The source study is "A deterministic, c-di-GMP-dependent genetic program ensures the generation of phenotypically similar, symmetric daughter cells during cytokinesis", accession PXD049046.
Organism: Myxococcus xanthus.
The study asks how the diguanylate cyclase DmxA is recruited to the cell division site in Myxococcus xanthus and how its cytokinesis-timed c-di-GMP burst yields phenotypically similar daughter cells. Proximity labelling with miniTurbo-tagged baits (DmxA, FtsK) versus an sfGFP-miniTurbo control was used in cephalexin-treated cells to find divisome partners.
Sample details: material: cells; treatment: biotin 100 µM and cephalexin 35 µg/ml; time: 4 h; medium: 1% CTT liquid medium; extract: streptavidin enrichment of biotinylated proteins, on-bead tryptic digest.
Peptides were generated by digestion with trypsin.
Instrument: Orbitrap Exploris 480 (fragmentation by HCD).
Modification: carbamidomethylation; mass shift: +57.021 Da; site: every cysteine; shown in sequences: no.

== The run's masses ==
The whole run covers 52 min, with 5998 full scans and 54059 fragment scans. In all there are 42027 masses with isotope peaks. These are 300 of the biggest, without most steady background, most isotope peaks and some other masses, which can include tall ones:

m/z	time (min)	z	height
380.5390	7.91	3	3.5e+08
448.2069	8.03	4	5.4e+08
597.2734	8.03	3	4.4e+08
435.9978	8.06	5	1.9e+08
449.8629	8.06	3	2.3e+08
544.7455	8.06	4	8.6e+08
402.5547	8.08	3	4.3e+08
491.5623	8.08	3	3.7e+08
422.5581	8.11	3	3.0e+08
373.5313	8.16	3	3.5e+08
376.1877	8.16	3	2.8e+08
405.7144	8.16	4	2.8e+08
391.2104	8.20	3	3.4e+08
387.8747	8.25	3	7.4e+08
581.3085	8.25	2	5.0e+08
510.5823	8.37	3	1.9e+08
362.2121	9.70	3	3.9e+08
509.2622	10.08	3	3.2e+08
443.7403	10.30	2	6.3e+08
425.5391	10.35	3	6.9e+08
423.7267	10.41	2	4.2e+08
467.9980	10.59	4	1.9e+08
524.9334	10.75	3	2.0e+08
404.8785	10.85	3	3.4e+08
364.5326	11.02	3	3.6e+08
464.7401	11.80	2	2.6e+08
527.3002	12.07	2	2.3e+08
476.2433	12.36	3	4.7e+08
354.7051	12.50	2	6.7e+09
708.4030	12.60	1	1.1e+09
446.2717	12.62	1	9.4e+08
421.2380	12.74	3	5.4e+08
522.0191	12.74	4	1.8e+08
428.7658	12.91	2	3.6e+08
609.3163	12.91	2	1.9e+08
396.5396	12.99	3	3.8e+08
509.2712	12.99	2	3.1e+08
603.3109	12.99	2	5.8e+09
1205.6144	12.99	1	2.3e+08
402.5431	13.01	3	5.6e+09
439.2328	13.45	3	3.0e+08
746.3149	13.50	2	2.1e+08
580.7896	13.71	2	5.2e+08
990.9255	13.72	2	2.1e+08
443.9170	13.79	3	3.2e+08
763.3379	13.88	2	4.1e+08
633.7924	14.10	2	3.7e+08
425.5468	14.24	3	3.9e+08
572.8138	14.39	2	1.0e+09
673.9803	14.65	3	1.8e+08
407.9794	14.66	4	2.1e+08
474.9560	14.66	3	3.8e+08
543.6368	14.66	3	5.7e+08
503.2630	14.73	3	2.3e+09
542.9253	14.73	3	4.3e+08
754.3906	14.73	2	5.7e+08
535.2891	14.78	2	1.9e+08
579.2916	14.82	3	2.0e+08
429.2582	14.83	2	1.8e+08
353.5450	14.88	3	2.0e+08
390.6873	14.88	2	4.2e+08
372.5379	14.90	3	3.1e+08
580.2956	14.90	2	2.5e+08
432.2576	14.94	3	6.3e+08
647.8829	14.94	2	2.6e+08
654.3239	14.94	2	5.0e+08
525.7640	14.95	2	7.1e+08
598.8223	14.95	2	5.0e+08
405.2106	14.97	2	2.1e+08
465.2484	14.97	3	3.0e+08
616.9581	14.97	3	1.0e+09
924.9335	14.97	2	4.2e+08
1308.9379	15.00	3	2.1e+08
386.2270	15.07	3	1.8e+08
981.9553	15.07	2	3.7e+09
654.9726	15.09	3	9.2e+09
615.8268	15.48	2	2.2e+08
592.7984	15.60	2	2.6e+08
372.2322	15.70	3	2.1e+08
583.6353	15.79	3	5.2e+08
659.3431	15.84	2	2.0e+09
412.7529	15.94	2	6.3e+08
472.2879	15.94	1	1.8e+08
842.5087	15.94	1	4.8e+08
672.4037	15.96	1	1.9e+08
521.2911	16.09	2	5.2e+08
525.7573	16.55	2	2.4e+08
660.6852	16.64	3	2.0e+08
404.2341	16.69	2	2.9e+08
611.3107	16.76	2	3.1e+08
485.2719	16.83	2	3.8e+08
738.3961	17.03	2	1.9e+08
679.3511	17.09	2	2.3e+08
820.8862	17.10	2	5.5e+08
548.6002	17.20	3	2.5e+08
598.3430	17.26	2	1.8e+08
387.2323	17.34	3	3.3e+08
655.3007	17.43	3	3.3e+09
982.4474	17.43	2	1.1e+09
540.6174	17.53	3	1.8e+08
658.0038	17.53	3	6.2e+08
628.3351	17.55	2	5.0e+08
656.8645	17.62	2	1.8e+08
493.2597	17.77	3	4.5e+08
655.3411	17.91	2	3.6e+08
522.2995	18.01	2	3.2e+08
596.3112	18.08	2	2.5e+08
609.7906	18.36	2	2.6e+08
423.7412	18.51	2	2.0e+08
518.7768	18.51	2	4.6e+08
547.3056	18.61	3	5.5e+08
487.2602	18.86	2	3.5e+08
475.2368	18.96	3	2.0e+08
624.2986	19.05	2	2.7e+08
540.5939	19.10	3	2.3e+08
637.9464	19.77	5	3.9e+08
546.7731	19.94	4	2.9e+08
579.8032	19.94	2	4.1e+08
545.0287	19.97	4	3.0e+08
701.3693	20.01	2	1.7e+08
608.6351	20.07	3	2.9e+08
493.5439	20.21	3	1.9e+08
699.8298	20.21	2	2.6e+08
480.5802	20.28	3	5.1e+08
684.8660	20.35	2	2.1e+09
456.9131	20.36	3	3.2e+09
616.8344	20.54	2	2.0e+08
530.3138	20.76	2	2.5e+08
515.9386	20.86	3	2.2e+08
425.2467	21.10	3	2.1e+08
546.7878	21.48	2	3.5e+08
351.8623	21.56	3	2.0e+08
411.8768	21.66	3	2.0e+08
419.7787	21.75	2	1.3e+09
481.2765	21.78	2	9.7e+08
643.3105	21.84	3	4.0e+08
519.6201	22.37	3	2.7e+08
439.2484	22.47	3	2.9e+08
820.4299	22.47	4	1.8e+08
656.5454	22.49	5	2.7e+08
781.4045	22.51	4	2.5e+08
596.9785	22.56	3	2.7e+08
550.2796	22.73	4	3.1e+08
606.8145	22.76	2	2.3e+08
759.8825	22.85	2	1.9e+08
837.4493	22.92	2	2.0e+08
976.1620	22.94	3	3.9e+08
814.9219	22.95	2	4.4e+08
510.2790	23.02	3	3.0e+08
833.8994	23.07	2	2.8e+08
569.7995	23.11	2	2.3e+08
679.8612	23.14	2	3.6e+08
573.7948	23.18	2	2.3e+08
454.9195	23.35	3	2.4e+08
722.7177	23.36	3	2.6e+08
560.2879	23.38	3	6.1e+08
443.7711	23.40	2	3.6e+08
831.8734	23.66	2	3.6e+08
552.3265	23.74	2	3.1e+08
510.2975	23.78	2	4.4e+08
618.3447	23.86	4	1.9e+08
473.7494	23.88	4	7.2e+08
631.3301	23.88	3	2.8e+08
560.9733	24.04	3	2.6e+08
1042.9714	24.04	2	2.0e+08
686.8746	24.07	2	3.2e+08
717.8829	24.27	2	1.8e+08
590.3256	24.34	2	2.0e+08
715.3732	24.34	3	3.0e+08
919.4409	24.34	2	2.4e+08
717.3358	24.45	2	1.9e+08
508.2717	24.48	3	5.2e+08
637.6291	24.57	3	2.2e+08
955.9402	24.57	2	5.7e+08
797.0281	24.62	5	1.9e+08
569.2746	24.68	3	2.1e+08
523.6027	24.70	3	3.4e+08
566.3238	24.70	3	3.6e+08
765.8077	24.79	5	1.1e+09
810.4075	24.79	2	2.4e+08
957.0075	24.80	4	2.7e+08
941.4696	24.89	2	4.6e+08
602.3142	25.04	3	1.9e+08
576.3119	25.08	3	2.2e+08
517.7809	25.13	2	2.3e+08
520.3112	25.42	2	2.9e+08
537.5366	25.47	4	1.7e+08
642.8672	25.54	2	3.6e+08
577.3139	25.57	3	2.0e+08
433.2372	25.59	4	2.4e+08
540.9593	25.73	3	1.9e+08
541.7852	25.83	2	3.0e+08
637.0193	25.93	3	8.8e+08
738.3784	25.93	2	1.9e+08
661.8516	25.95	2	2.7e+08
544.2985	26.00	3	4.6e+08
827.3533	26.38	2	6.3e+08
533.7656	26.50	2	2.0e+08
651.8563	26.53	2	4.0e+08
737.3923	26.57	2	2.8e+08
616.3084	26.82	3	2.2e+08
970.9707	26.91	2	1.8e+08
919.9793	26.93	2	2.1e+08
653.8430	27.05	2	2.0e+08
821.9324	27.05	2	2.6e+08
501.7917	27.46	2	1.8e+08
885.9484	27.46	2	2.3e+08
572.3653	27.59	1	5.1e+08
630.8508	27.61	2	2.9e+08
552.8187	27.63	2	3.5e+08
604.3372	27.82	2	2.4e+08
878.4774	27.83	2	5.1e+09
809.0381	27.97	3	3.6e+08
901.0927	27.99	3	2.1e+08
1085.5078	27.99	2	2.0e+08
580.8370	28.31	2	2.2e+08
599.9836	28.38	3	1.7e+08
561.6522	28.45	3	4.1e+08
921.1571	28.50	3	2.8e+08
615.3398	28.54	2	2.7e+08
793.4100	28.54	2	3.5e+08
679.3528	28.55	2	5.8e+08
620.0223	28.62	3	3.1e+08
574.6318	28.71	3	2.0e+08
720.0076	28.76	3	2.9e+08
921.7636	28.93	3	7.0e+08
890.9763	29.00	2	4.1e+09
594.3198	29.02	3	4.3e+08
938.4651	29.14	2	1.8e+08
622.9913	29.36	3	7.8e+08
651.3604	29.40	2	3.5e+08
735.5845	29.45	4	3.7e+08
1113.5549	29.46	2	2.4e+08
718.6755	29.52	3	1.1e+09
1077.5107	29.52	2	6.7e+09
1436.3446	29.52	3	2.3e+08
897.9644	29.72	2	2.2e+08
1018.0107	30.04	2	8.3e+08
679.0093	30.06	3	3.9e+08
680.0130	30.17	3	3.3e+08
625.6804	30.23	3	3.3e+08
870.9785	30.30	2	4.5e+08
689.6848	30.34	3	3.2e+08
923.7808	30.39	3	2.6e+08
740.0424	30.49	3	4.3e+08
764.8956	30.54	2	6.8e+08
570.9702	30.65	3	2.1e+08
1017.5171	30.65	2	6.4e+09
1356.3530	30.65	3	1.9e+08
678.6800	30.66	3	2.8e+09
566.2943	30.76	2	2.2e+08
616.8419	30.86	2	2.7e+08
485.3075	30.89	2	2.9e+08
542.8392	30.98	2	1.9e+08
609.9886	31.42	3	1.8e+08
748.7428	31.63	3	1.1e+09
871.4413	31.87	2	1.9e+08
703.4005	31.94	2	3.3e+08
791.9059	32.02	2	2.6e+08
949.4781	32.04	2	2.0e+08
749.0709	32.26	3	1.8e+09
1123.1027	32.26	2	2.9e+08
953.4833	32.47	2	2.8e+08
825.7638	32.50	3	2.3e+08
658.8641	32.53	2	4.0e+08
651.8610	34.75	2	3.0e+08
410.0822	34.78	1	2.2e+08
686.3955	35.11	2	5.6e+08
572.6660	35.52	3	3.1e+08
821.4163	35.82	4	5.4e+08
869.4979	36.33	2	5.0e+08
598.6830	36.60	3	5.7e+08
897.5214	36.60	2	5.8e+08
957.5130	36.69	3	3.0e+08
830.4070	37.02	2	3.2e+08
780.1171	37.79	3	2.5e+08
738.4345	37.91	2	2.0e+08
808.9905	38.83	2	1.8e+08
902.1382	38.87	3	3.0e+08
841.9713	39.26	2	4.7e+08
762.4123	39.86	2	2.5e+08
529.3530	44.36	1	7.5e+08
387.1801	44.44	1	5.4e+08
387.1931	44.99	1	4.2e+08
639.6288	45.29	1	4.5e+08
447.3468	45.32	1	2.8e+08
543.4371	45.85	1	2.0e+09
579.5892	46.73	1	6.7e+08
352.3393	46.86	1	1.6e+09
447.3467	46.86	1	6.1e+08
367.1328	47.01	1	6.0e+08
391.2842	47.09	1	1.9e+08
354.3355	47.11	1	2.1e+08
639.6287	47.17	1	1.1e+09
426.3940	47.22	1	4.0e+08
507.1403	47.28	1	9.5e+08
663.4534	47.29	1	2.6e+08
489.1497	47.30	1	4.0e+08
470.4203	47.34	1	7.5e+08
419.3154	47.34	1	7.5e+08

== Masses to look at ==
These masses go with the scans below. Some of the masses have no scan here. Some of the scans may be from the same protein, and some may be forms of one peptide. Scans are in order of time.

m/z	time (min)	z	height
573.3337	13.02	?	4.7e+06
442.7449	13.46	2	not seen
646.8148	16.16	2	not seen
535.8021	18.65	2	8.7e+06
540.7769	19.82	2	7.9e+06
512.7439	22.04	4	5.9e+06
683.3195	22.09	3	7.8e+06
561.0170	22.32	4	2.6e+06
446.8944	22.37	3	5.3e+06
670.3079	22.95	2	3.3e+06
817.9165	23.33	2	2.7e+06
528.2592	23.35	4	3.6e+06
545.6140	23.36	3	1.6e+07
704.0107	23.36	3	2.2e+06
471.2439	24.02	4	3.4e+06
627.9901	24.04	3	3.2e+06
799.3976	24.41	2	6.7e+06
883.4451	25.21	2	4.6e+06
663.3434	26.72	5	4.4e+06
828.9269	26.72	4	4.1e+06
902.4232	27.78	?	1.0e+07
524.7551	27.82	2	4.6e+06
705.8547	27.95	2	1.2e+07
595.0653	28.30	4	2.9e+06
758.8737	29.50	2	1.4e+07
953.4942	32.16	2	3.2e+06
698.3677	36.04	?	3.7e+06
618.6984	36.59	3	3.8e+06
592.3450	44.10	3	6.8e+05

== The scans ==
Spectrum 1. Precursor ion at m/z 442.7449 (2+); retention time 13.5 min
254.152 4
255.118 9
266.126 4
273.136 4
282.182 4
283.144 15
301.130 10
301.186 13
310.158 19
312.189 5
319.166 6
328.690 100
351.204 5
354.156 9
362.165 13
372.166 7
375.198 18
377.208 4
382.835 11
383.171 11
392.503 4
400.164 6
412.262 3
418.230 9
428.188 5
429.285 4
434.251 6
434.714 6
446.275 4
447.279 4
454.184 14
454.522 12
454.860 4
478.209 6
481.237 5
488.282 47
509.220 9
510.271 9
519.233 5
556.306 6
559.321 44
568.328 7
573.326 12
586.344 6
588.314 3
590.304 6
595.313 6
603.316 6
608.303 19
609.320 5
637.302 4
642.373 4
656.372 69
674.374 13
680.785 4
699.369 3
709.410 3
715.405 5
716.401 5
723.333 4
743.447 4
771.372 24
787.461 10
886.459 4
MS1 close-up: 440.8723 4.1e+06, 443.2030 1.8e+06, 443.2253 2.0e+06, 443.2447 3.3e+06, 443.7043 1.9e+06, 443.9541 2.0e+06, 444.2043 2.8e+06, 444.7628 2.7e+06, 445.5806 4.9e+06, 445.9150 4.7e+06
Best candidate: LDPALAER
Chance of being right: 0.75
Source protein: Isoleucine--tRNA ligase (ileS, Q1DFE1), if the peptide is right
Matched peaks: 328.69 y6++, 656.37 y6+, 488.28 y4+, 559.32 y5+, 375.20 y3+, 282.18 internal PAL

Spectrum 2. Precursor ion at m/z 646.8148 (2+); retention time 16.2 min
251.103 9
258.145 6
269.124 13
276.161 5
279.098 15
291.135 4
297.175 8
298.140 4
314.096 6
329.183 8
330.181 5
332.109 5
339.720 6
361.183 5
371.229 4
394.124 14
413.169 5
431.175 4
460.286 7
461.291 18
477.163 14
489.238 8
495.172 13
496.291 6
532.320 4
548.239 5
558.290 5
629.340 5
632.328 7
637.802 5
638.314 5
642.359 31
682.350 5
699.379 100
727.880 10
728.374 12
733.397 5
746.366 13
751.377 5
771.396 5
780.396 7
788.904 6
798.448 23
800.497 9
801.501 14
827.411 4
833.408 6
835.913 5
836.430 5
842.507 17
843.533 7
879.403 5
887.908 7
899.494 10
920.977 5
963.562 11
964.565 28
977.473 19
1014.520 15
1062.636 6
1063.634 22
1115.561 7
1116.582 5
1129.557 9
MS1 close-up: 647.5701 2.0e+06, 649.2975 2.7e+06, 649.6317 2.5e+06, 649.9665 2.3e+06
Best candidate: YDDTVGPALEGR
Chance of being right: 0.90
Source protein: Isoleucine--tRNA ligase (ileS, Q1DFE1)
Matched peaks: 699.38 y7+, 642.36 y6+, 798.45 y8+, 1014.52 y10+, 279.10 b2+, 394.12 b3+, 477.16 b4-H2O+, 495.17 b4+, 899.49 y9+, 251.10 a2+, 1129.56 y11+, 314.10 internal DDT-H2O, 258.15 internal TVG, 361.18 y3+, 637.80 precursor-H2O++, 332.11 internal DDT, 682.35 y7-NH3+, 431.18 internal DDTV

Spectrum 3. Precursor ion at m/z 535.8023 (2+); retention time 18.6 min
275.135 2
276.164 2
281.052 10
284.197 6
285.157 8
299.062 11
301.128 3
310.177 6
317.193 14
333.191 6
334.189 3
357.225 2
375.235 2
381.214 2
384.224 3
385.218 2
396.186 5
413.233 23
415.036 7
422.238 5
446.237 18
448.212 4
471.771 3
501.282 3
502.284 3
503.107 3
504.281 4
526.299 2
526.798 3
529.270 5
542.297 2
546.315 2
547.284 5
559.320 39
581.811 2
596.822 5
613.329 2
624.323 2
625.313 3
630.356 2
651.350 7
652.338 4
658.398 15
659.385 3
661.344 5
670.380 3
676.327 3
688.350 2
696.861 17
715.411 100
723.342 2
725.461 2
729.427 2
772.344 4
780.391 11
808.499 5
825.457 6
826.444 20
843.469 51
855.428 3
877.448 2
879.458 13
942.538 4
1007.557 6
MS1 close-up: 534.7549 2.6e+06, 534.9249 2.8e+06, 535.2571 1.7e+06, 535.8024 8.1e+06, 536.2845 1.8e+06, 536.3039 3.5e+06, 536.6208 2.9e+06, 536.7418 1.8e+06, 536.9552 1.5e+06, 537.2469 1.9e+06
Best candidate: GAVQGVLEAAR
Chance of being right: 0.99
Source protein: Isoleucine--tRNA ligase (ileS, Q1DFE1)
Matched peaks: 715.41 y7+, 843.47 y8+, 559.32 y5+, 413.23 y8-H2O++, 826.44 y8-NH3+, 446.24 y4+, 317.19 y3+, 879.46 b10-NH3+, 285.16 internal VQG, 396.19 b5-NH3+, 422.24 y8++, 942.54 y9+, 526.80 precursor-H2O++, 384.22 internal VQGV, 471.77 y9++, 542.30 y5-NH3+
Further peaks fit a co-eluting peptide: TLAEGQKVEFEVTR (3+), giving 375.24 y3+, 504.28 y4+, 651.35 y5+, 780.39 y6+, 1007.56 y8+

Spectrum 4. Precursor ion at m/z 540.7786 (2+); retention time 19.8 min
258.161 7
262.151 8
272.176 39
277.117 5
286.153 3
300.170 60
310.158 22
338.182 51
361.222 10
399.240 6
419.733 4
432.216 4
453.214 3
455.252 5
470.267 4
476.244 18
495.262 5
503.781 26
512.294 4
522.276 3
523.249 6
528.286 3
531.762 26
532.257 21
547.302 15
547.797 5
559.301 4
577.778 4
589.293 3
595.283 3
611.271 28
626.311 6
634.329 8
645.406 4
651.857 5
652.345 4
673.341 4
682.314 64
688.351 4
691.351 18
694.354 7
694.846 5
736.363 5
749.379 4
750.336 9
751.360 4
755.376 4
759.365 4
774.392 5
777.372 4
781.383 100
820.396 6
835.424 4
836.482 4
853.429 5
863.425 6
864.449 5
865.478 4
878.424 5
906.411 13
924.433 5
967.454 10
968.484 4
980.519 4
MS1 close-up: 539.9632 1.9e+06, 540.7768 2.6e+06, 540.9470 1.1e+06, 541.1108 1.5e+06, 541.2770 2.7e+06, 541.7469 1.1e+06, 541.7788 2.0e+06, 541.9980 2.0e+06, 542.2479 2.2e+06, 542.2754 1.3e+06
Best candidate: LWVAASDYR
Chance of being right: 0.99
Source protein: Isoleucine--tRNA ligase (ileS, Q1DFE1)
Matched peaks: 781.38 y7+, 682.31 y6+, 300.17 b2+, 338.18 y2+, 272.18 a2+, 611.27 y5+, 532.26 precursor-NH3++, 967.45 y8+, 258.16 internal WV-CO, 399.24 b3+, 286.15 internal WV, 453.21 y3+

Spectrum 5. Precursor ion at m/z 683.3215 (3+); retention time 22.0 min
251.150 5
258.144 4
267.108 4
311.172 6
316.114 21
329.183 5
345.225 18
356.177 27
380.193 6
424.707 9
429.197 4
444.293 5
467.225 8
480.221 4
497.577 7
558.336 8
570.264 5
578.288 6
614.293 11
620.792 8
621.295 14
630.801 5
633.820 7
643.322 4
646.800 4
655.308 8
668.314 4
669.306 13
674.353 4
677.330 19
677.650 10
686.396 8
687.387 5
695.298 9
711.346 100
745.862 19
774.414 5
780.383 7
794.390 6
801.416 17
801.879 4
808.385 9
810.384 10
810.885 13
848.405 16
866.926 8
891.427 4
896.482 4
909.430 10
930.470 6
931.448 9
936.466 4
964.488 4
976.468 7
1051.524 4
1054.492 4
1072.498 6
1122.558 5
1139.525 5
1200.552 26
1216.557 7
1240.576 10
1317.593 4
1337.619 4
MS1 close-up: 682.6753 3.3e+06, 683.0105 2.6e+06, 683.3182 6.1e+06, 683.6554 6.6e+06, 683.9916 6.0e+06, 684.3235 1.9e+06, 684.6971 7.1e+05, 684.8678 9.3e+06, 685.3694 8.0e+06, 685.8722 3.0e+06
Best candidate: GEELEHLTYQHPFYER
Chance of being right: 0.99
Source protein: Isoleucine--tRNA ligase (ileS, Q1DFE1)
Matched peaks: 711.35 y5+, 356.18 y5++, 1200.55 b10+, 316.11 b3+, 745.86 y11++, 677.33 y10++, 848.41 y6+, 669.31 b11++, 810.89 y12++ M+1, 614.29 y4+, 1240.58 y9+, 677.65 precursor-NH3+++, 810.38 y12++, 909.43 b8+, 931.45 y14++, 808.39 b7+, 424.71 y6++, 695.30 b6+, 866.93 y13++, 620.79 y9++, 467.23 y3+, 976.47 y7+, 780.38 a7+, 380.19 internal LEH, 578.29 y13+++, 1072.50 b9+, 251.15 internal HL, 1139.53 y8+, 570.26 y8++, 1054.49 b9-H2O+, 429.20 b4+, 801.88 y12-NH3++, 1337.62 b11+, 267.11 internal EH, 891.43 b8-H2O+, 480.22 y7-NH3++

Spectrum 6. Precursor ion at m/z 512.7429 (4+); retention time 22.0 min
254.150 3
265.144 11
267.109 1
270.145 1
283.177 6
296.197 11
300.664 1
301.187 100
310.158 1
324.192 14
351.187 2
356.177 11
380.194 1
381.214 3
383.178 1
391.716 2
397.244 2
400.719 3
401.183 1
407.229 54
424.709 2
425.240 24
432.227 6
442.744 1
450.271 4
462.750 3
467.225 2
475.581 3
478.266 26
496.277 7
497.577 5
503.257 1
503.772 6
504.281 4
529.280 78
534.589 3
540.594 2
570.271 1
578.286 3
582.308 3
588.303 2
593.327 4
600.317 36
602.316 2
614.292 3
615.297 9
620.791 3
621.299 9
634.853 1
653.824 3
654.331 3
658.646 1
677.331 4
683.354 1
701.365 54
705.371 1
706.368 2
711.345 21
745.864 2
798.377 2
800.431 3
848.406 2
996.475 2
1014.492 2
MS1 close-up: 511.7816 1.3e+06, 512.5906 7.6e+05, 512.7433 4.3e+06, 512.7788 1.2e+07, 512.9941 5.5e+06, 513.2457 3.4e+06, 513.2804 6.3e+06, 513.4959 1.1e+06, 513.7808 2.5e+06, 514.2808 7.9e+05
The same neutral mass as scan 5, at another charge and at about the same time. The peaks in common include that scan's y5++, y6+, y6++, y8++, y9++, y10++, y11++ and y13+++.
Best candidate: GEELEHLTYQHPFYER
Chance of being right: 0.90
Source protein: Isoleucine--tRNA ligase (ileS, Q1DFE1)
Matched peaks: 711.35 y5+, 356.18 y5++, 621.30 y14+++, 497.58 y11+++, 677.33 y10++, 620.79 y9++, 614.29 y4+, 578.29 y13+++, 467.23 y3+, 745.86 y11++, 848.41 y6+, 540.59 y12+++, 424.71 y6++, 570.27 y8++

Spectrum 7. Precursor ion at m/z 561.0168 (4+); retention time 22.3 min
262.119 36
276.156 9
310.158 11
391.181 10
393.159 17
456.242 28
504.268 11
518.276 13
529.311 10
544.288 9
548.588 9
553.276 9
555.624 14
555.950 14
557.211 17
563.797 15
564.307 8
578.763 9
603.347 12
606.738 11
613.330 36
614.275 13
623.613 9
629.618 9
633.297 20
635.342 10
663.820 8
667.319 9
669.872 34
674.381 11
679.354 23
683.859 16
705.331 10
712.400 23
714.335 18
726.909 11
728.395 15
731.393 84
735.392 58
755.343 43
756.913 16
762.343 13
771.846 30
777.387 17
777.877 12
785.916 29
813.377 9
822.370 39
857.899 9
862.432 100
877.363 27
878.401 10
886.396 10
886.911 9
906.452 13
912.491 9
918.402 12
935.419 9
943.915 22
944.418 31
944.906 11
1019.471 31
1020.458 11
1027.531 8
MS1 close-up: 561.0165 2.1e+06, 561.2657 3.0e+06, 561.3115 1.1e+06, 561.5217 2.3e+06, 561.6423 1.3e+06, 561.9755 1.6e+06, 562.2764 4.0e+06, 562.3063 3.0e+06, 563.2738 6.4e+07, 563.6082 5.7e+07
Best candidate: GALLN[Deamidated]GATDTVAHTYPHCWR
Chance of being right: 0.90
Source protein: Isoleucine--tRNA ligase (ileS, Q1DFE1)
Matched peaks: 755.34 y5+, 822.37 y13++, 1019.47 y7+, 944.42 y16++ M+1, 771.85 y12++, 943.92 y16++, 714.34 y11++, 614.28 y9++, 918.40 y6+, 886.40 y15++, 705.33 y11-H2O++, 813.38 y13-H2O++, 629.62 y16+++, 548.59 y13+++, 578.76 y8++, 667.32 y17+++, 935.42 y16-NH3++, 857.90 y14++, 663.82 y10++

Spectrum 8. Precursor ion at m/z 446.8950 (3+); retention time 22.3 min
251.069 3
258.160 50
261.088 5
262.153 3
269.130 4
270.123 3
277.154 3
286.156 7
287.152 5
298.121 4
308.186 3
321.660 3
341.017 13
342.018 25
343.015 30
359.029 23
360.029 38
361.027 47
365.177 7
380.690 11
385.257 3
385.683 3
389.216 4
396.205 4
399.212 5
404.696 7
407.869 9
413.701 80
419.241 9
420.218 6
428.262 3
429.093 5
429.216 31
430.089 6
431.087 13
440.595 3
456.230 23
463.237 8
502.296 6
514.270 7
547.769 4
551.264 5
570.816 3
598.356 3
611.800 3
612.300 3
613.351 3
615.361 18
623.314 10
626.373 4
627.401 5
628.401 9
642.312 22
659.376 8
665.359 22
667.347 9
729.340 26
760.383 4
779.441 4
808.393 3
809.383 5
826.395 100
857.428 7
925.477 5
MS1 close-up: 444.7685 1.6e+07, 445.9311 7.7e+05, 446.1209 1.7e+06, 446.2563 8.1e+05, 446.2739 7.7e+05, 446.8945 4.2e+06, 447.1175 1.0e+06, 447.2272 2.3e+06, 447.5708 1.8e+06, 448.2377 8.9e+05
Best candidate: VQWVPSWGHSR
Chance of being right: 0.98
Source protein: Isoleucine--tRNA ligase (ileS, Q1DFE1)
Matched peaks: 826.40 y7+, 413.70 y7++, 729.34 y6+, 456.23 y4+, 642.31 y5+, 463.24 y8++, 365.18 y6++, 404.70 y7-H2O++, 925.48 y8+, 809.38 y7-NH3+, 399.21 y3+, 396.21 b3-H2O+, 547.77 y9-NH3++, 262.15 y2+, 612.30 y10-NH3++ M+1, 611.80 y10-NH3++, 321.66 y5++, 808.39 y7-H2O+

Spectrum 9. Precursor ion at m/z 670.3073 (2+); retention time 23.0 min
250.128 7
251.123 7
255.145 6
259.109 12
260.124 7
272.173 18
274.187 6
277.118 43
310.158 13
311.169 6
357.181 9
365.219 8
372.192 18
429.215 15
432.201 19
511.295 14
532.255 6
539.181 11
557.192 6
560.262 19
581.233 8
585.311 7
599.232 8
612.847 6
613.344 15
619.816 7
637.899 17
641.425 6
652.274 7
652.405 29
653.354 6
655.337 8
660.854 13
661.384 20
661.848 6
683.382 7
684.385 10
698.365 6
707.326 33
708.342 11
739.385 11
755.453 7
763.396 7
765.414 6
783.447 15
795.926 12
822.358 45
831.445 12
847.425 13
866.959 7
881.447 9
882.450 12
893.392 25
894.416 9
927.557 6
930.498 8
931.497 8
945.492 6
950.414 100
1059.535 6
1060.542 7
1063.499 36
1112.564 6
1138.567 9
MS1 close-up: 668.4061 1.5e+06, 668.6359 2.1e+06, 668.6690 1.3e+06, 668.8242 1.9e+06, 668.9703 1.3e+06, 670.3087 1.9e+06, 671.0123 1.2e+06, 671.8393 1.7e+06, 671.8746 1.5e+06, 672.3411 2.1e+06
Best candidate: EFLGADFQCPR
Chance of being right: 0.99
Source protein: Isoleucine--tRNA ligase (ileS, Q1DFE1)
Matched peaks: 950.41 y8+, 822.36 y6+, 277.12 b2+, 1063.50 y9+, 707.33 y5+, 893.39 y7+, 432.20 y3+, 560.26 y4+, 272.17 y2+, 372.19 b3-H2O+, 429.22 b4-H2O+, 259.11 b2-H2O+, 532.26 y9++, 255.15 y2-NH3+

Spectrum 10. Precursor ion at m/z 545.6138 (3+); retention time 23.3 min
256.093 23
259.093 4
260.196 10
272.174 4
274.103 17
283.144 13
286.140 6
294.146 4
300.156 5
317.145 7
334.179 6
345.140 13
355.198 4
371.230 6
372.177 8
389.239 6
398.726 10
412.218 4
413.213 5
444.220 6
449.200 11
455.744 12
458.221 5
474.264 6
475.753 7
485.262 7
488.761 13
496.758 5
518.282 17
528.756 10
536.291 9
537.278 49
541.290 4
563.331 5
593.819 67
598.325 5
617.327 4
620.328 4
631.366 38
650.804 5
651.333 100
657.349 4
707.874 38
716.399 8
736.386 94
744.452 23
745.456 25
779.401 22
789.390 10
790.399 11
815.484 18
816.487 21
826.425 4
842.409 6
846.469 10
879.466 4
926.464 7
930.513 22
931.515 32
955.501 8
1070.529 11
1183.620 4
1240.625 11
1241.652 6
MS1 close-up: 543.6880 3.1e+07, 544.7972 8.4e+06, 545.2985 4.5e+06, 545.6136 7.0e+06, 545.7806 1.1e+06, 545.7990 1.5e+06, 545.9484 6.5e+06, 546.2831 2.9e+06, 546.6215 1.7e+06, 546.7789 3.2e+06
Best candidate: YGLDIYNPVRPDGR
Chance of being right: 0.99
Source protein: Isoleucine--tRNA ligase (ileS, Q1DFE1)
Matched peaks: 651.33 y11++, 736.39 y13++, 593.82 y10++, 537.28 y9++, 707.87 y12++, 455.74 y8++, 449.20 b4+, 398.73 y7++, 444.22 y4+, 286.14 internal GLD, 334.18 b3+
Further peaks fit a co-eluting peptide: GTDALLEEIK (2+), giving 260.20 y2+, 274.10 b3+, 345.14 b4+, 389.24 y3+, 458.22 b5+, 518.28 y4+, 631.37 y5+, 744.45 y6+, 815.48 y7+, 930.51 y8+

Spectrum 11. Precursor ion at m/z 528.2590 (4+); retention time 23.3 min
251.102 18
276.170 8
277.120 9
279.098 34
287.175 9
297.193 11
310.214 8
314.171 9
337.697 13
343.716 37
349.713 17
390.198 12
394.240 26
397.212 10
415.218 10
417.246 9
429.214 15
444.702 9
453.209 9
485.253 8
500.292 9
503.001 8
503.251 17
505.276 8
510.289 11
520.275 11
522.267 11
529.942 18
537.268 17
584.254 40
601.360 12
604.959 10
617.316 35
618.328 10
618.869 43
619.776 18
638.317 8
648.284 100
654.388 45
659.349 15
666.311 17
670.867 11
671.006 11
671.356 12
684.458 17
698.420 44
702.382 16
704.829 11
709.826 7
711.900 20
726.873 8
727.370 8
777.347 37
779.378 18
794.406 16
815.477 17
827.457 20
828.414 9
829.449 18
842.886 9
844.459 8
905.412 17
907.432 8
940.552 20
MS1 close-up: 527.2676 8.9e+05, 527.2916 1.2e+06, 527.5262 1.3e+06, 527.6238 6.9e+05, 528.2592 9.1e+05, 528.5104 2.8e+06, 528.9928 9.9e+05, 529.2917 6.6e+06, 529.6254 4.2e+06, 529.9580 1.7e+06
Best candidate: TPVKEFLGADFQCPRCGK
Chance of being right: 0.99
Source protein: Isoleucine--tRNA ligase (ileS, Q1DFE1)
Matched peaks: 648.28 y11++, 584.25 y9++, 777.35 y6+, 617.32 y5+, 619.78 y10++, 905.41 y7+, 815.48 b7+, 503.25 y17++++ M+1, 702.38 b6+, 520.28 y4+, 704.83 y12++, 604.96 y15+++, 444.70 y7-NH3++, 842.89 y14++, 453.21 y7++, 503.00 y17++++

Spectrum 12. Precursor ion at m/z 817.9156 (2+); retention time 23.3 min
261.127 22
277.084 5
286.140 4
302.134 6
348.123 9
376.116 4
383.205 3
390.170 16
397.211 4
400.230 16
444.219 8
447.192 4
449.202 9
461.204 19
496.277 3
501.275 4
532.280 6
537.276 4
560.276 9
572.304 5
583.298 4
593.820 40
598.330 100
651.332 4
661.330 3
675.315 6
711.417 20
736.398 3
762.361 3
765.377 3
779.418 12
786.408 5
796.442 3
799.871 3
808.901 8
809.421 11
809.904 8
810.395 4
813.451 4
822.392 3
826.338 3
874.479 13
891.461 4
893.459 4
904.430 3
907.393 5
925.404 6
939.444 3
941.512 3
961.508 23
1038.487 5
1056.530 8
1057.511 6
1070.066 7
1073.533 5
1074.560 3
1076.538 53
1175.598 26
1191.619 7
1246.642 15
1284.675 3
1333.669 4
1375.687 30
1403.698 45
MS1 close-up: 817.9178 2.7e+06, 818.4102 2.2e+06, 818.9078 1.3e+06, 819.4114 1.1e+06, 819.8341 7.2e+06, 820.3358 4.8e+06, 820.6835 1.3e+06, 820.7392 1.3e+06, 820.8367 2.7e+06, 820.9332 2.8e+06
The same neutral mass as scan 10, at another charge and at about the same time. The peaks in common include scan 10's b4+, y4+, y9++, y10++ and y11++.
Best candidate: YGLDIYNPVRPDGR
Chance of being right: 0.99
Source protein: Isoleucine--tRNA ligase (ileS, Q1DFE1)
Matched peaks: 1403.70 b12+, 593.82 y10++, 779.42 y7-NH3+, 449.20 b4+, 444.22 y4+, 1056.53 y9-NH3+, 1191.62 b10+, 537.28 y9++, 583.30 y5-NH3+, 893.46 y8-NH3+, 286.14 internal GLD, 651.33 y11++, 796.44 y7+
Further peaks fit a co-eluting peptide: LM[Oxidation]EAVDSYIPTPQR (2+), giving 261.13 b2+, 390.17 b3+, 400.23 y3+, 461.20 b4+, 501.28 y4+, 560.28 b5+, 598.33 y5+, 711.42 y6+, 874.48 y7+, 961.51 y8+, 1038.49 b9+, 1076.54 y9+, 1175.60 y10+, 1246.64 y11+, 1375.69 y12+

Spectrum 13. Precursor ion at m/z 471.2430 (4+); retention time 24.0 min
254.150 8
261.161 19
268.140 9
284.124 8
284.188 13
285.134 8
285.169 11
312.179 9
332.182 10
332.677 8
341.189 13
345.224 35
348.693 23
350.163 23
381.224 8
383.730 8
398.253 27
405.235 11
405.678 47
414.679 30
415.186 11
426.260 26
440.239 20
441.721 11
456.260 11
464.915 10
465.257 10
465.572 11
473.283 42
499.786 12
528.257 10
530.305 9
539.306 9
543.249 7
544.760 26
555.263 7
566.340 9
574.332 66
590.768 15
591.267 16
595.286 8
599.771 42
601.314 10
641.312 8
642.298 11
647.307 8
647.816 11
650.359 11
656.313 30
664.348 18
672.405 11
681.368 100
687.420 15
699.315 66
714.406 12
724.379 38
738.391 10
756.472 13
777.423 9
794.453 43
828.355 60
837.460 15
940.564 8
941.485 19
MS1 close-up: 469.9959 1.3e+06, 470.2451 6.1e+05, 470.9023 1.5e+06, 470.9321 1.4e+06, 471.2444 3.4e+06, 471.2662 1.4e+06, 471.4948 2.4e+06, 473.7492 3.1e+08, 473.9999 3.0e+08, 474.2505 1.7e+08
Best candidate: QRIPADLFLEGSDQHR
Chance of being right: 0.99
Source protein: Isoleucine--tRNA ligase (ileS, Q1DFE1)
Matched peaks: 681.37 b6+, 699.32 y6+, 828.36 y7+, 405.68 y7-H2O++, 794.45 b7+, 414.68 y7++, 398.25 b3+, 544.76 y9++, 350.16 y6++, 440.24 y3+, 261.16 internal LF, 941.49 precursor++, 664.35 b12++, 341.19 b6++, 285.17 b2+, 642.30 y5+, 332.18 b6-H2O++, 566.34 b5+, 777.42 b7-NH3+, 268.14 b2-NH3+, 312.18 y2+, 381.22 b3-NH3+, 332.68 b6-NH3++, 284.12 internal PAD, 555.26 y4+
Further peaks fit a co-eluting peptide: VSFHGPVLTQLGR (3+), giving 345.22 y3+, 473.28 y4+, 528.26 b5+, 574.33 y5+, 687.42 y6+, 724.38 b7+, 837.46 b8+, 940.56 y9+

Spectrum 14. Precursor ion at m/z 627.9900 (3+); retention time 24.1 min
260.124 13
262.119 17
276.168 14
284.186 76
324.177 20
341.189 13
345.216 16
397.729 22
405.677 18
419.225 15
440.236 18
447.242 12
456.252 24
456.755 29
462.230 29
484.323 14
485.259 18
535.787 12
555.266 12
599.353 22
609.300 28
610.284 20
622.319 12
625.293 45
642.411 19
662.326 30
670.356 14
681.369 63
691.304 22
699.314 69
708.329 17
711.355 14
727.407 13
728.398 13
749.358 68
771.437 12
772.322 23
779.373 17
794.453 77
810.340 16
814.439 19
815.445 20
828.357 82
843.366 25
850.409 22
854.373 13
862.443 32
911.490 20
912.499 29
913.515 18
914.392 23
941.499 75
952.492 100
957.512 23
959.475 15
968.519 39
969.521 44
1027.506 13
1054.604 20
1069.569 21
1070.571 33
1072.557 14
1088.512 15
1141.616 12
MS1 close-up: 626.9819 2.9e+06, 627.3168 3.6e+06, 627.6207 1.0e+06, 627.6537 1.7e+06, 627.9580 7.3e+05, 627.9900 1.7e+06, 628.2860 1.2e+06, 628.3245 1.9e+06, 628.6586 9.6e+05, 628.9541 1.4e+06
Same neutral mass as scan 13, at another charge and at about the same time. Recurring here: that scan's b6+, b6++, b7+, y3+, y4+, y6+ and y7+.
Best candidate: QRIPADLFLEGSDQHR
Chance of being right: 0.90
Source protein: Isoleucine--tRNA ligase (ileS, Q1DFE1)
Matched peaks: 828.36 y7+, 794.45 b7+, 699.31 y6+, 681.37 b6+, 397.73 b7++, 1054.60 b9+, 405.68 y7-H2O++, 440.24 y3+, 810.34 y7-H2O+, 1088.51 y9+, 341.19 b6++, 622.32 precursor-NH3+++, 555.27 y4+

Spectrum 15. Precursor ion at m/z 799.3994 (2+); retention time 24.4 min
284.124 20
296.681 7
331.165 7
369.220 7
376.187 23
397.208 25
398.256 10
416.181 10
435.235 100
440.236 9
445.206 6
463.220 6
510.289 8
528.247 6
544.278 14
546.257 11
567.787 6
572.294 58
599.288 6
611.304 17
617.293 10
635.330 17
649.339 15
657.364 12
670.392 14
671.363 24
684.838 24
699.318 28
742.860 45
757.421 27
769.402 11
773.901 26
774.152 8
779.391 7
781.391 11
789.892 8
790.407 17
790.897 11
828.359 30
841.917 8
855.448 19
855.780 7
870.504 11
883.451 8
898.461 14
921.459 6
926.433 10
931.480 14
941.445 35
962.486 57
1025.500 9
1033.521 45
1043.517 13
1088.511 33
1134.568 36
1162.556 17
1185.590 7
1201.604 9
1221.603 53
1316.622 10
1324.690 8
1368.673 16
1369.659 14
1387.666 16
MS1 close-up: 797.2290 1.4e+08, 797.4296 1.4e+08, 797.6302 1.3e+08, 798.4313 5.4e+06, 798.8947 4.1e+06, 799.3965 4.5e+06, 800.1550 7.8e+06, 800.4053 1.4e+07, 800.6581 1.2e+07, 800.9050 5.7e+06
Compared with scan 13, the neutral mass is about 284.16 Da lighter. The peaks in common include scan 13's y3+, y6+ and y7+. Moved by the same mass: scan 13's b6+ to 397.21 (b4+ here), b7+ to 510.29 (b5+ here).
Best candidate: IPADLFLEGSDQHR
Chance of being right: 0.99
Source protein: Isoleucine--tRNA ligase (ileS, Q1DFE1)
Matched peaks: 742.86 y13++, 941.45 y8+, 1088.51 y9+, 828.36 y7+, 699.32 y6+, 397.21 b4+, 284.12 internal PAD, 1387.67 y12+, 544.28 internal PADLF, 1369.66 y12-H2O+, 657.36 b6+, 1316.62 y11+, 440.24 y3+, 1201.60 y10+, 510.29 b5+
Further peaks fit a co-eluting peptide: DLFSTAYQVHPYR (2+), giving 376.19 b3+, 435.24 y3+, 463.22 b4+, 572.29 y4+, 671.36 y5+, 962.49 y7+, 1025.50 b9+, 1033.52 y8+, 1134.57 y9+, 1162.56 b10+, 1221.60 y10+, 1368.67 y11+

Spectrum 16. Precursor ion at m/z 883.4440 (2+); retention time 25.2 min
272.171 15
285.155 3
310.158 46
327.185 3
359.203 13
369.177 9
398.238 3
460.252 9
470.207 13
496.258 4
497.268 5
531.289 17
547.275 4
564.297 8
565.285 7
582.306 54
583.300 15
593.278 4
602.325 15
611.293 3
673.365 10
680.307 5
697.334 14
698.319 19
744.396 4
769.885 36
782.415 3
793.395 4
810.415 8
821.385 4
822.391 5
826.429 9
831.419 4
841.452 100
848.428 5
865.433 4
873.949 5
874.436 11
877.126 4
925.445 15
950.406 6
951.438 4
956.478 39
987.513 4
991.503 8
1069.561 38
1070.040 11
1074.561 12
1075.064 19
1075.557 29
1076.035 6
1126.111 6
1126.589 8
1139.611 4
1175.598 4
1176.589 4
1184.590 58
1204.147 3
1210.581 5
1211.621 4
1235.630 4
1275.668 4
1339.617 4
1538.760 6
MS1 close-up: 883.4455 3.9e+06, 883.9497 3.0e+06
Best candidate: TPVKEFLGADFQCPR as its M+1 isotope
Chance of being right: 0.30
Source protein: Isoleucine--tRNA ligase (ileS, Q1DFE1), if the peptide is right
Matched peaks: 272.17 y2+, 874.44 precursor-NH3++, 950.41 y8+, 873.95 precursor-H2O++, 1210.58 y10+, 1339.62 y11+

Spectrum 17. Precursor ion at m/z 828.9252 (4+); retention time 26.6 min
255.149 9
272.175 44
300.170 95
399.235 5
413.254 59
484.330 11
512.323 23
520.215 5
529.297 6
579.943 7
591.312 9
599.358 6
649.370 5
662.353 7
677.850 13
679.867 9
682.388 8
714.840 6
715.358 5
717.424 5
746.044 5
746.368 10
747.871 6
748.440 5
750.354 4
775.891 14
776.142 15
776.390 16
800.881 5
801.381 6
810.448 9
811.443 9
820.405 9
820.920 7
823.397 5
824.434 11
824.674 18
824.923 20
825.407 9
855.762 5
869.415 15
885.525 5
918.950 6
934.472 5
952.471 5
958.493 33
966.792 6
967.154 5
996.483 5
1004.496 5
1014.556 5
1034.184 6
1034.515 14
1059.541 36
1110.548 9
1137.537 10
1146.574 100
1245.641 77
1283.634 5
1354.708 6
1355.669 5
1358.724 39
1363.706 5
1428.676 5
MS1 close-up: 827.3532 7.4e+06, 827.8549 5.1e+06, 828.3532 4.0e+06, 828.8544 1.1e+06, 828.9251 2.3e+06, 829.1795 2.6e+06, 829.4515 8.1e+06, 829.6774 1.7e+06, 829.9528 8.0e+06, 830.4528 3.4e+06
Best candidate: VILGEHVTLDAGTGLVHTAPGHGQEDYEVGLK
Chance of being right: 0.90
Source protein: Isoleucine--tRNA ligase (ileS, Q1DFE1)
Matched peaks: 1245.64 b25++, 824.92 precursor-NH3++++ M+1, 824.67 precursor-NH3++++, 776.39 y30++++ M+2, 869.42 y16++, 776.14 y30++++ M+1, 775.89 y30++++, 1034.52 y30+++ M+1, 824.43 precursor-H2O++++, 1137.54 y10+, 579.94 y16+++, 801.38 y15++ M+1, 714.84 y13++, 918.95 y17++, 1034.18 y30+++, 934.47 y27+++, 800.88 y15++, 1428.68 y13+, 855.76 y25+++, 748.44 b7+, 952.47 y8+, 746.04 y22+++, 649.37 b6+, 996.48 y29+++, 1363.71 b14+, 750.35 y14++
Further peaks fit a co-eluting peptide: WLIVSTQPAASESLR (2+), giving 300.17 b2+, 413.25 b3+, 512.32 b4+, 591.31 y5+, 599.36 b5+, 958.49 y9+, 1059.54 y10+, 1146.57 y11+, 1358.72 y13+

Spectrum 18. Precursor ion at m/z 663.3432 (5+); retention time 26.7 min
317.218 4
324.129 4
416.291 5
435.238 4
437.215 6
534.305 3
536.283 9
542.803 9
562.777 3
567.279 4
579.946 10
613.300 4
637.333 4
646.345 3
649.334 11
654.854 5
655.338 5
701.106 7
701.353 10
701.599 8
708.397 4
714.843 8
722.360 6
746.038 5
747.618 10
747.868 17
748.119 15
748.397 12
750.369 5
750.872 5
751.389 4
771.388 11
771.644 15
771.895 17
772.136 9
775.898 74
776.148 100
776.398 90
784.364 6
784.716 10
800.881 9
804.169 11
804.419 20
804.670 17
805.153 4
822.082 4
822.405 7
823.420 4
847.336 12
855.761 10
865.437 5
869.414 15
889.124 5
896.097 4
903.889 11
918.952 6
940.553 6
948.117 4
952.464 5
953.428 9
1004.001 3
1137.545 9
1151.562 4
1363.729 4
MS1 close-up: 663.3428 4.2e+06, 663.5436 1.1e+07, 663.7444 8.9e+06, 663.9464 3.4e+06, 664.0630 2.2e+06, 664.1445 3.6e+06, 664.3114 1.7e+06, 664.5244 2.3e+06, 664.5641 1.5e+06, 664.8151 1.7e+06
The same neutral mass as scan 17, in a different charge state and at about the same time. The peaks in common include scan 17's y13++, y14++, y15++, y16++, y16+++, y17++, y22+++ and y25+++.
Best candidate: VILGEHVTLDAGTGLVHTAPGHGQEDYEVGLK
Chance of being right: 0.99
Source protein: Isoleucine--tRNA ligase (ileS, Q1DFE1)
Matched peaks: 869.41 y16++, 579.95 y16+++, 855.76 y25+++, 1137.55 y10+, 800.88 y15++, 714.84 y13++, 722.36 y21+++, 918.95 y17++, 746.04 y22+++, 750.87 y14++ M+1, 952.46 y8+, 416.29 y4+, 750.37 y14++, 317.22 y3+, 822.08 y24+++, 1363.73 b14+, 708.40 y6+, 823.42 y7+, 1004.00 y19++

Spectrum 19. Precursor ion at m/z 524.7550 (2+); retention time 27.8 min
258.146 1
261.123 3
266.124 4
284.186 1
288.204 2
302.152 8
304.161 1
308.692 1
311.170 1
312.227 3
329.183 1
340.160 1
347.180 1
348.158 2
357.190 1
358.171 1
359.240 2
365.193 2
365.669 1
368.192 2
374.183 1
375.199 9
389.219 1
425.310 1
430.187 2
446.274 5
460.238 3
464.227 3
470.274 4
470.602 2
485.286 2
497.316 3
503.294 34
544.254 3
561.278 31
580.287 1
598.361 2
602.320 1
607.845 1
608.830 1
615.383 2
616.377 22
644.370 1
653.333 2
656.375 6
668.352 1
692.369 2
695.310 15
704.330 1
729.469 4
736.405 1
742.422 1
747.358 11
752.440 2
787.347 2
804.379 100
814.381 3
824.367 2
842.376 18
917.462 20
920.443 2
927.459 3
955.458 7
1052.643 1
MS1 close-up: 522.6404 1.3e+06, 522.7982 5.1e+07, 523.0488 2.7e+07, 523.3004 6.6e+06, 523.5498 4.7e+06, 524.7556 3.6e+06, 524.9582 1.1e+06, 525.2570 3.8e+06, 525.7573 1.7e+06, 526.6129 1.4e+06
Best candidate: MLGWWAER
Chance of being right: 0.99
Source protein: Isoleucine--tRNA ligase (ileS, Q1DFE1)
Matched peaks: 804.38 y6+, 561.28 y4+, 917.46 y7+, 747.36 y5+, 375.20 y3+, 302.15 b3+, 544.25 y4-NH3+, 430.19 internal GWW, 787.35 y6-NH3+, 304.16 y2+, 358.17 y3-NH3+, 374.18 y5++, 357.19 y3-H2O+, 365.67 y5-NH3++

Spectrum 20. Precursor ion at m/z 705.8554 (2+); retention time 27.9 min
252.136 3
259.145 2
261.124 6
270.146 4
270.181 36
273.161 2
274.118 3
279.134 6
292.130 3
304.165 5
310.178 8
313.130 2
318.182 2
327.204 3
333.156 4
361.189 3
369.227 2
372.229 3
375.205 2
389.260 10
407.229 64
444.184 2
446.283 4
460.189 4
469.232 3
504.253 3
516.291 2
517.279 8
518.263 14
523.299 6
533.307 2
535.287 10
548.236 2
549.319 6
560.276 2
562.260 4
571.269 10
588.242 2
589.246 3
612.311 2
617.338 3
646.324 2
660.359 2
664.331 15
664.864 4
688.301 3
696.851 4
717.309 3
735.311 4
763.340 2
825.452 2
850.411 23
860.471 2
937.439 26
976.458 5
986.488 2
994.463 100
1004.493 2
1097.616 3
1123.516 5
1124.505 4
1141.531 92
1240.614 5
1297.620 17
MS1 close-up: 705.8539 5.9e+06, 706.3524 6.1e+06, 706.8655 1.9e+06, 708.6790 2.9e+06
Best candidate: LGVFGSWEQPYK
Chance of being right: 0.99
Source protein: Isoleucine--tRNA ligase (ileS, Q1DFE1)
Matched peaks: 994.46 y8+, 1141.53 y9+, 407.23 y3+, 270.18 b3+, 937.44 y7+, 850.41 y6+, 1297.62 y11+, 664.33 y5+, 518.26 y4-NH3+, 535.29 y4+, 571.27 y9++, 517.28 y4-H2O+, 310.18 y2+, 261.12 internal PY, 976.46 y8-H2O+, 1123.52 y9-H2O+, 304.17 internal GVF, 696.85 precursor-H2O++, 562.26 y9-H2O++, 1124.51 y9-NH3+, 274.12 internal SW, 292.13 internal FGS, 361.19 internal GVFG, 1004.49 b9+, 646.32 y5-H2O+

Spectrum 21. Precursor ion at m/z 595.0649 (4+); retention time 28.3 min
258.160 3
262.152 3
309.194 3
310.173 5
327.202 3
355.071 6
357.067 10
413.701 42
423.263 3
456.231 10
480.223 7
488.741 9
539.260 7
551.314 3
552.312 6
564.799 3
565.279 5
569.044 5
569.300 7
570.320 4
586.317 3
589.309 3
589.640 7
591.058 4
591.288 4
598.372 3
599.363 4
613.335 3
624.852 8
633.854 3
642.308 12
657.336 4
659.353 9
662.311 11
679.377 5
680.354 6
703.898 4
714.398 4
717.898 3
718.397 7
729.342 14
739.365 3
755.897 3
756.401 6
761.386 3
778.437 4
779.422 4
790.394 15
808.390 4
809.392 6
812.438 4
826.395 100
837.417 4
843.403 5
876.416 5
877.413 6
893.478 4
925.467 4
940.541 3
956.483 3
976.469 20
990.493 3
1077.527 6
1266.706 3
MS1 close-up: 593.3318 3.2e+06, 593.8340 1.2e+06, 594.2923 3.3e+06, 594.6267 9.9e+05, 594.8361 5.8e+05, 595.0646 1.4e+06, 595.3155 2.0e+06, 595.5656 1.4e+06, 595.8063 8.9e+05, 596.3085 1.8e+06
Against scan 8, the neutral mass is about 1038.57 Da heavier. Recurring here: that scan's y2+, y4+, y5+, y6+, y7+, y7++ and y8+.
Best candidate: QVVLEQVDKVQWVPSWGHSR
Chance of being right: 0.90
Source protein: Isoleucine--tRNA ligase (ileS, Q1DFE1)
Matched peaks: 826.40 y7+, 413.70 y7++, 729.34 y6+, 642.31 y5+, 456.23 y4+, 624.85 b11-H2O++, 310.17 b3-NH3+, 679.38 b6-H2O+, 808.39 y7-H2O+, 779.42 b7-NH3+, 893.48 b8-H2O+, 925.47 y8+, 1266.71 b11+, 327.20 b3+, 262.15 y2+, 633.85 b11++, 551.31 b5-H2O+, 423.26 b4-NH3+, 309.19 b3-H2O+

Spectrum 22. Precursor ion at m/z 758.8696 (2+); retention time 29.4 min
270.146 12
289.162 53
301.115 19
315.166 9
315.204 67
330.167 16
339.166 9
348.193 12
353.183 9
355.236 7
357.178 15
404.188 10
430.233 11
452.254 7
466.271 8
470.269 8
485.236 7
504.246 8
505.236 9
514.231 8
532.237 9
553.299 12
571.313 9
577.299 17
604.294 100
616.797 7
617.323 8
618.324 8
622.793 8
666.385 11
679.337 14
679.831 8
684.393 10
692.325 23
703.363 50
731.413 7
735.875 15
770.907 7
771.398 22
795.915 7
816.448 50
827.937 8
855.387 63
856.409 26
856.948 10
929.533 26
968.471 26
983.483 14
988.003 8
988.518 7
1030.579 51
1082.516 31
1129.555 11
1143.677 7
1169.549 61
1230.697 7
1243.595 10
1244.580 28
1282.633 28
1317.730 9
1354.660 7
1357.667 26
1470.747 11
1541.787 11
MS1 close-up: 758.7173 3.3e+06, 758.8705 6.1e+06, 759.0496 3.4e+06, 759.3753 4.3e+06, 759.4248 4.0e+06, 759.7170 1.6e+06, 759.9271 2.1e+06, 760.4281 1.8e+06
Best candidate: YALSNLYDFDPAK
Chance of being right: 0.99
Source protein: Isoleucine--tRNA ligase (ileS, Q1DFE1)
Matched peaks: 315.20 y3+, 855.39 y7+, 1169.55 y10+, 1082.52 y9+, 1282.63 y11+, 968.47 y8+, 692.33 y6+, 577.30 y5+, 348.19 b3+, 430.23 y4+, 532.24 b5-NH3+, 315.17 internal LSN
Further peaks fit a co-eluting peptide: SLSSLTLLVPSDASK (2+), giving 604.29 y6+, 703.36 y7+, 816.45 y8+, 929.53 y9+, 1030.58 y10+, 1230.70 y12+, 1317.73 y13+

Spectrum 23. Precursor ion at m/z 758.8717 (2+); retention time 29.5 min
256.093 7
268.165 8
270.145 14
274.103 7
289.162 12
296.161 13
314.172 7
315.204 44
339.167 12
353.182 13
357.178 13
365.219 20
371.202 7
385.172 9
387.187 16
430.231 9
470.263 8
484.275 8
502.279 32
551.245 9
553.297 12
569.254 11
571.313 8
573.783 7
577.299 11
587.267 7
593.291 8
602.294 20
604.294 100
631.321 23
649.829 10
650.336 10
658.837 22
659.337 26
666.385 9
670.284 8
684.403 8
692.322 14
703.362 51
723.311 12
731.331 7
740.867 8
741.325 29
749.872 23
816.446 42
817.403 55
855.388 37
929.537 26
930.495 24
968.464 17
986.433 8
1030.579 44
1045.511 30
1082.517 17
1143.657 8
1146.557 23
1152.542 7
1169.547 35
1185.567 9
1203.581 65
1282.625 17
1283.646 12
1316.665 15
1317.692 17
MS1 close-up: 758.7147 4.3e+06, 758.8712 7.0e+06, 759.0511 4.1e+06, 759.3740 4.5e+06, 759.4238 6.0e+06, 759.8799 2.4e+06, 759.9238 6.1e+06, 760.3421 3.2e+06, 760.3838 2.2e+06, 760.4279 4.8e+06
The same precursor as scan 22 and at about the same time. The peaks in common include that scan's y4+, y5+, y6+, y7+, y8+, y9+, y10+ and y11+.
Best candidate: YALSNLYDFDPAK
Chance of being right: 0.99
Source protein: Isoleucine--tRNA ligase (ileS, Q1DFE1)
Matched peaks: 315.20 y3+, 855.39 y7+, 1169.55 y10+, 749.87 precursor-H2O++, 1082.52 y9+, 968.46 y8+, 1282.63 y11+, 692.32 y6+, 577.30 y5+, 430.23 y4+
Further peaks fit a co-eluting peptide: EALGTDIWEHFAK (2+), giving 314.17 b3+, 365.22 y3+, 502.28 y4+, 587.27 b6+, 631.32 y5+, 817.40 y6+, 1045.51 y8+, 1146.56 y9+, 1203.58 y10+, 1316.67 y11+

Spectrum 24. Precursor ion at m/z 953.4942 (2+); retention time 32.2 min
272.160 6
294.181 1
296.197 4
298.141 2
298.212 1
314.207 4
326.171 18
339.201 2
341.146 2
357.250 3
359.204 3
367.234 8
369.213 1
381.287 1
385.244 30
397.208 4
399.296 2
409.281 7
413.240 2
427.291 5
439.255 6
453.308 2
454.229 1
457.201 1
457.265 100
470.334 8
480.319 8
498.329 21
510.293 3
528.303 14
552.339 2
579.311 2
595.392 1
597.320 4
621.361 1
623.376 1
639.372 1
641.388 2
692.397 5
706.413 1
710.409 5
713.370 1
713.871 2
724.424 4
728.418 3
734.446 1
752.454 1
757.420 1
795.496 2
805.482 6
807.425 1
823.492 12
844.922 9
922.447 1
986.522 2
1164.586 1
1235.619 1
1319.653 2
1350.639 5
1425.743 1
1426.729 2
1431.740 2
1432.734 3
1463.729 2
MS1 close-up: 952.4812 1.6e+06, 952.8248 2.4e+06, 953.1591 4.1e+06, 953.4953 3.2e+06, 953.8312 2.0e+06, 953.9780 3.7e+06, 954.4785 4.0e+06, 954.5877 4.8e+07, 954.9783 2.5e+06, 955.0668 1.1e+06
Best candidate: HVELPGGEVSAAALVDPSR as its M+2 isotope
Chance of being right: 0.30
Runners-up: ASLDERLAPPAESRTHR 0.10
Source protein: Isoleucine--tRNA ligase (ileS, Q1DFE1), if the peptide is right
Matched peaks, assuming the first: 359.20 y3+, 986.52 y10+, 713.87 y15++ M+1, 457.20 y4-NH3+, 757.42 y7+, 713.37 y15++, 1425.74 y15+

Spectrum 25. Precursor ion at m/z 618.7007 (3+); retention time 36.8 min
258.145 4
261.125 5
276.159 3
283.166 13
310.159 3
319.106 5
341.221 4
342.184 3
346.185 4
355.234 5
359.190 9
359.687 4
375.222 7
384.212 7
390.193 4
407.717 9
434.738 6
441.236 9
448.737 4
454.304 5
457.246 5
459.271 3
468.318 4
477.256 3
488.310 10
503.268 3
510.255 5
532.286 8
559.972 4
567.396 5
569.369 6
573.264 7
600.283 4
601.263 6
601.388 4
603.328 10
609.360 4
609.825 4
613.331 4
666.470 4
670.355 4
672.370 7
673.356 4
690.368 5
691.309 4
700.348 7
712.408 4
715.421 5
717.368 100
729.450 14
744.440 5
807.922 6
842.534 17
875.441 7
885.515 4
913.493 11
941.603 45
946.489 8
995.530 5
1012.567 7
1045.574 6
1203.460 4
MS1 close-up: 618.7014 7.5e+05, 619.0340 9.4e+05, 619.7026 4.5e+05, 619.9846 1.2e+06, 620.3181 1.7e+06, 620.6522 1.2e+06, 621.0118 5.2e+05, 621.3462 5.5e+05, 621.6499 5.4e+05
Best candidate: RVFEANPVVIQLLVEK
Chance of being right: 0.99
Source protein: Isoleucine--tRNA ligase (ileS, Q1DFE1)
Matched peaks: 717.37 b6+, 941.60 y8+, 842.53 y7+, 729.45 y6+, 913.49 b8+, 603.33 b5+, 488.31 y4+, 359.19 b6++, 407.72 b7++, 532.29 b4+, 700.35 b6-NH3+, 1012.57 b9+, 375.22 y3+, 569.37 y10++, 995.53 b9-NH3+, 457.25 b8++, 454.30 internal VIQL, 355.23 internal IQL, 601.39 y5+, 448.74 b8-NH3++, 258.15 y2-H2O+, 341.22 internal VIQ, 468.32 internal IQLL, 276.16 y2+

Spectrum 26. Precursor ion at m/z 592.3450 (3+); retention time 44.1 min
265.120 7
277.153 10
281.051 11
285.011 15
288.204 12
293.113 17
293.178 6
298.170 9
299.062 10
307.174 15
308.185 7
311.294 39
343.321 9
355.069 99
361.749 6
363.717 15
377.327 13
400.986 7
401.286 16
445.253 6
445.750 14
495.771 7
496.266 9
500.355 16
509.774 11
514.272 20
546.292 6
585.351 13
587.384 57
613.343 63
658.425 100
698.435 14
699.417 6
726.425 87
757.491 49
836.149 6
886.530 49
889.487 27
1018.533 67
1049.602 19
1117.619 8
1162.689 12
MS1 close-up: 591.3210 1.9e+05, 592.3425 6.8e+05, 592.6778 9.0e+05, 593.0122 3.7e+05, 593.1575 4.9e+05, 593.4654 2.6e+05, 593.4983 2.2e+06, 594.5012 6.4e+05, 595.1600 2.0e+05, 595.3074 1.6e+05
Best candidate: RGAQTVLYEVASVLLR
Chance of being right: 0.99
Source protein: Isoleucine--tRNA ligase (ileS, Q1DFE1)
Matched peaks: 658.43 y6+, 726.43 b7+, 1018.53 b9+, 613.34 b6+, 587.38 y5+, 886.53 y8+, 757.49 y7+, 889.49 b8+, 514.27 b5+, 1049.60 y9+, 293.11 internal YE, 401.29 y3+, 500.36 y4+, 363.72 b7++, 307.17 b6++, 698.44 a7+, 585.35 a6+, 1162.69 y10+, 288.20 y2+, 509.77 b9++, 277.15 internal LY, 496.27 b5-H2O+, 298.17 b6-H2O++, 1117.62 b10+, 265.12 internal YE-CO, 445.25 b8++

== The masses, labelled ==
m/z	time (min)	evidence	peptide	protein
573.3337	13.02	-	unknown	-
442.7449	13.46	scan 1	LDPALAER (uncertain)	ileS, if the peptide is right
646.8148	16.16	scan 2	YDDTVGPALEGR	ileS
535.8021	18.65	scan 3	GAVQGVLEAAR	ileS
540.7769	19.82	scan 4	LWVAASDYR	ileS
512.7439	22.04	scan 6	GEELEHLTYQHPFYER	ileS
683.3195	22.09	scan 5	GEELEHLTYQHPFYER	ileS
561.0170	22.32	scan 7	GALLN[Deamidated]GATDTVAHTYPHCWR	ileS
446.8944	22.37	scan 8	VQWVPSWGHSR	ileS
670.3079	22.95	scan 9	EFLGADFQCPR	ileS
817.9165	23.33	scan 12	YGLDIYNPVRPDGR	ileS
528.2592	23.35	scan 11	TPVKEFLGADFQCPRCGK	ileS
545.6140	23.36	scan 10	YGLDIYNPVRPDGR	ileS
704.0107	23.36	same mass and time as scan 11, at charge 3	TPVKEFLGADFQCPRCGK	ileS
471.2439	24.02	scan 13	QRIPADLFLEGSDQHR	ileS
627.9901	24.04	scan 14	QRIPADLFLEGSDQHR	ileS
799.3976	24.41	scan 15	IPADLFLEGSDQHR	ileS
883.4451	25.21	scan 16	TPVKEFLGADFQCPR as its M+1 isotope (only a guess)	ileS, if the peptide is right
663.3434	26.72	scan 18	VILGEHVTLDAGTGLVHTAPGHGQEDYEVGLK	ileS
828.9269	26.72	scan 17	VILGEHVTLDAGTGLVHTAPGHGQEDYEVGLK	ileS
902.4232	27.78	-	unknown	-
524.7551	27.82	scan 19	MLGWWAER	ileS
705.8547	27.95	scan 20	LGVFGSWEQPYK	ileS
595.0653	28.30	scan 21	QVVLEQVDKVQWVPSWGHSR	ileS
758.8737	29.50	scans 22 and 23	YALSNLYDFDPAK	ileS
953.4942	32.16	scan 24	HVELPGGEVSAAALVDPSR as its M+2 isotope (only a guess)	ileS, if the peptide is right
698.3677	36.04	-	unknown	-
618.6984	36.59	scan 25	RVFEANPVVIQLLVEK	ileS
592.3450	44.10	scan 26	RGAQTVLYEVASVLLR	ileS

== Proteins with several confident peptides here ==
- Scans 2, 3, 4, 5, 6, 7, 8, 9, 10, 11, 12, 13, 14, 15, 17, 18, 19, 20, 21, 22, 23, 25 and 26: 18 peptides of Isoleucine--tRNA ligase (ileS, Q1DFE1). These scans cover residues 35-42, 154-165, 326-341, 345-438, 467-486, 545-562, 590-605, 665-673, 699-711, 784-799 and 852-862 of its 966 residues. Scans 1, 16 and 24 may belong here too.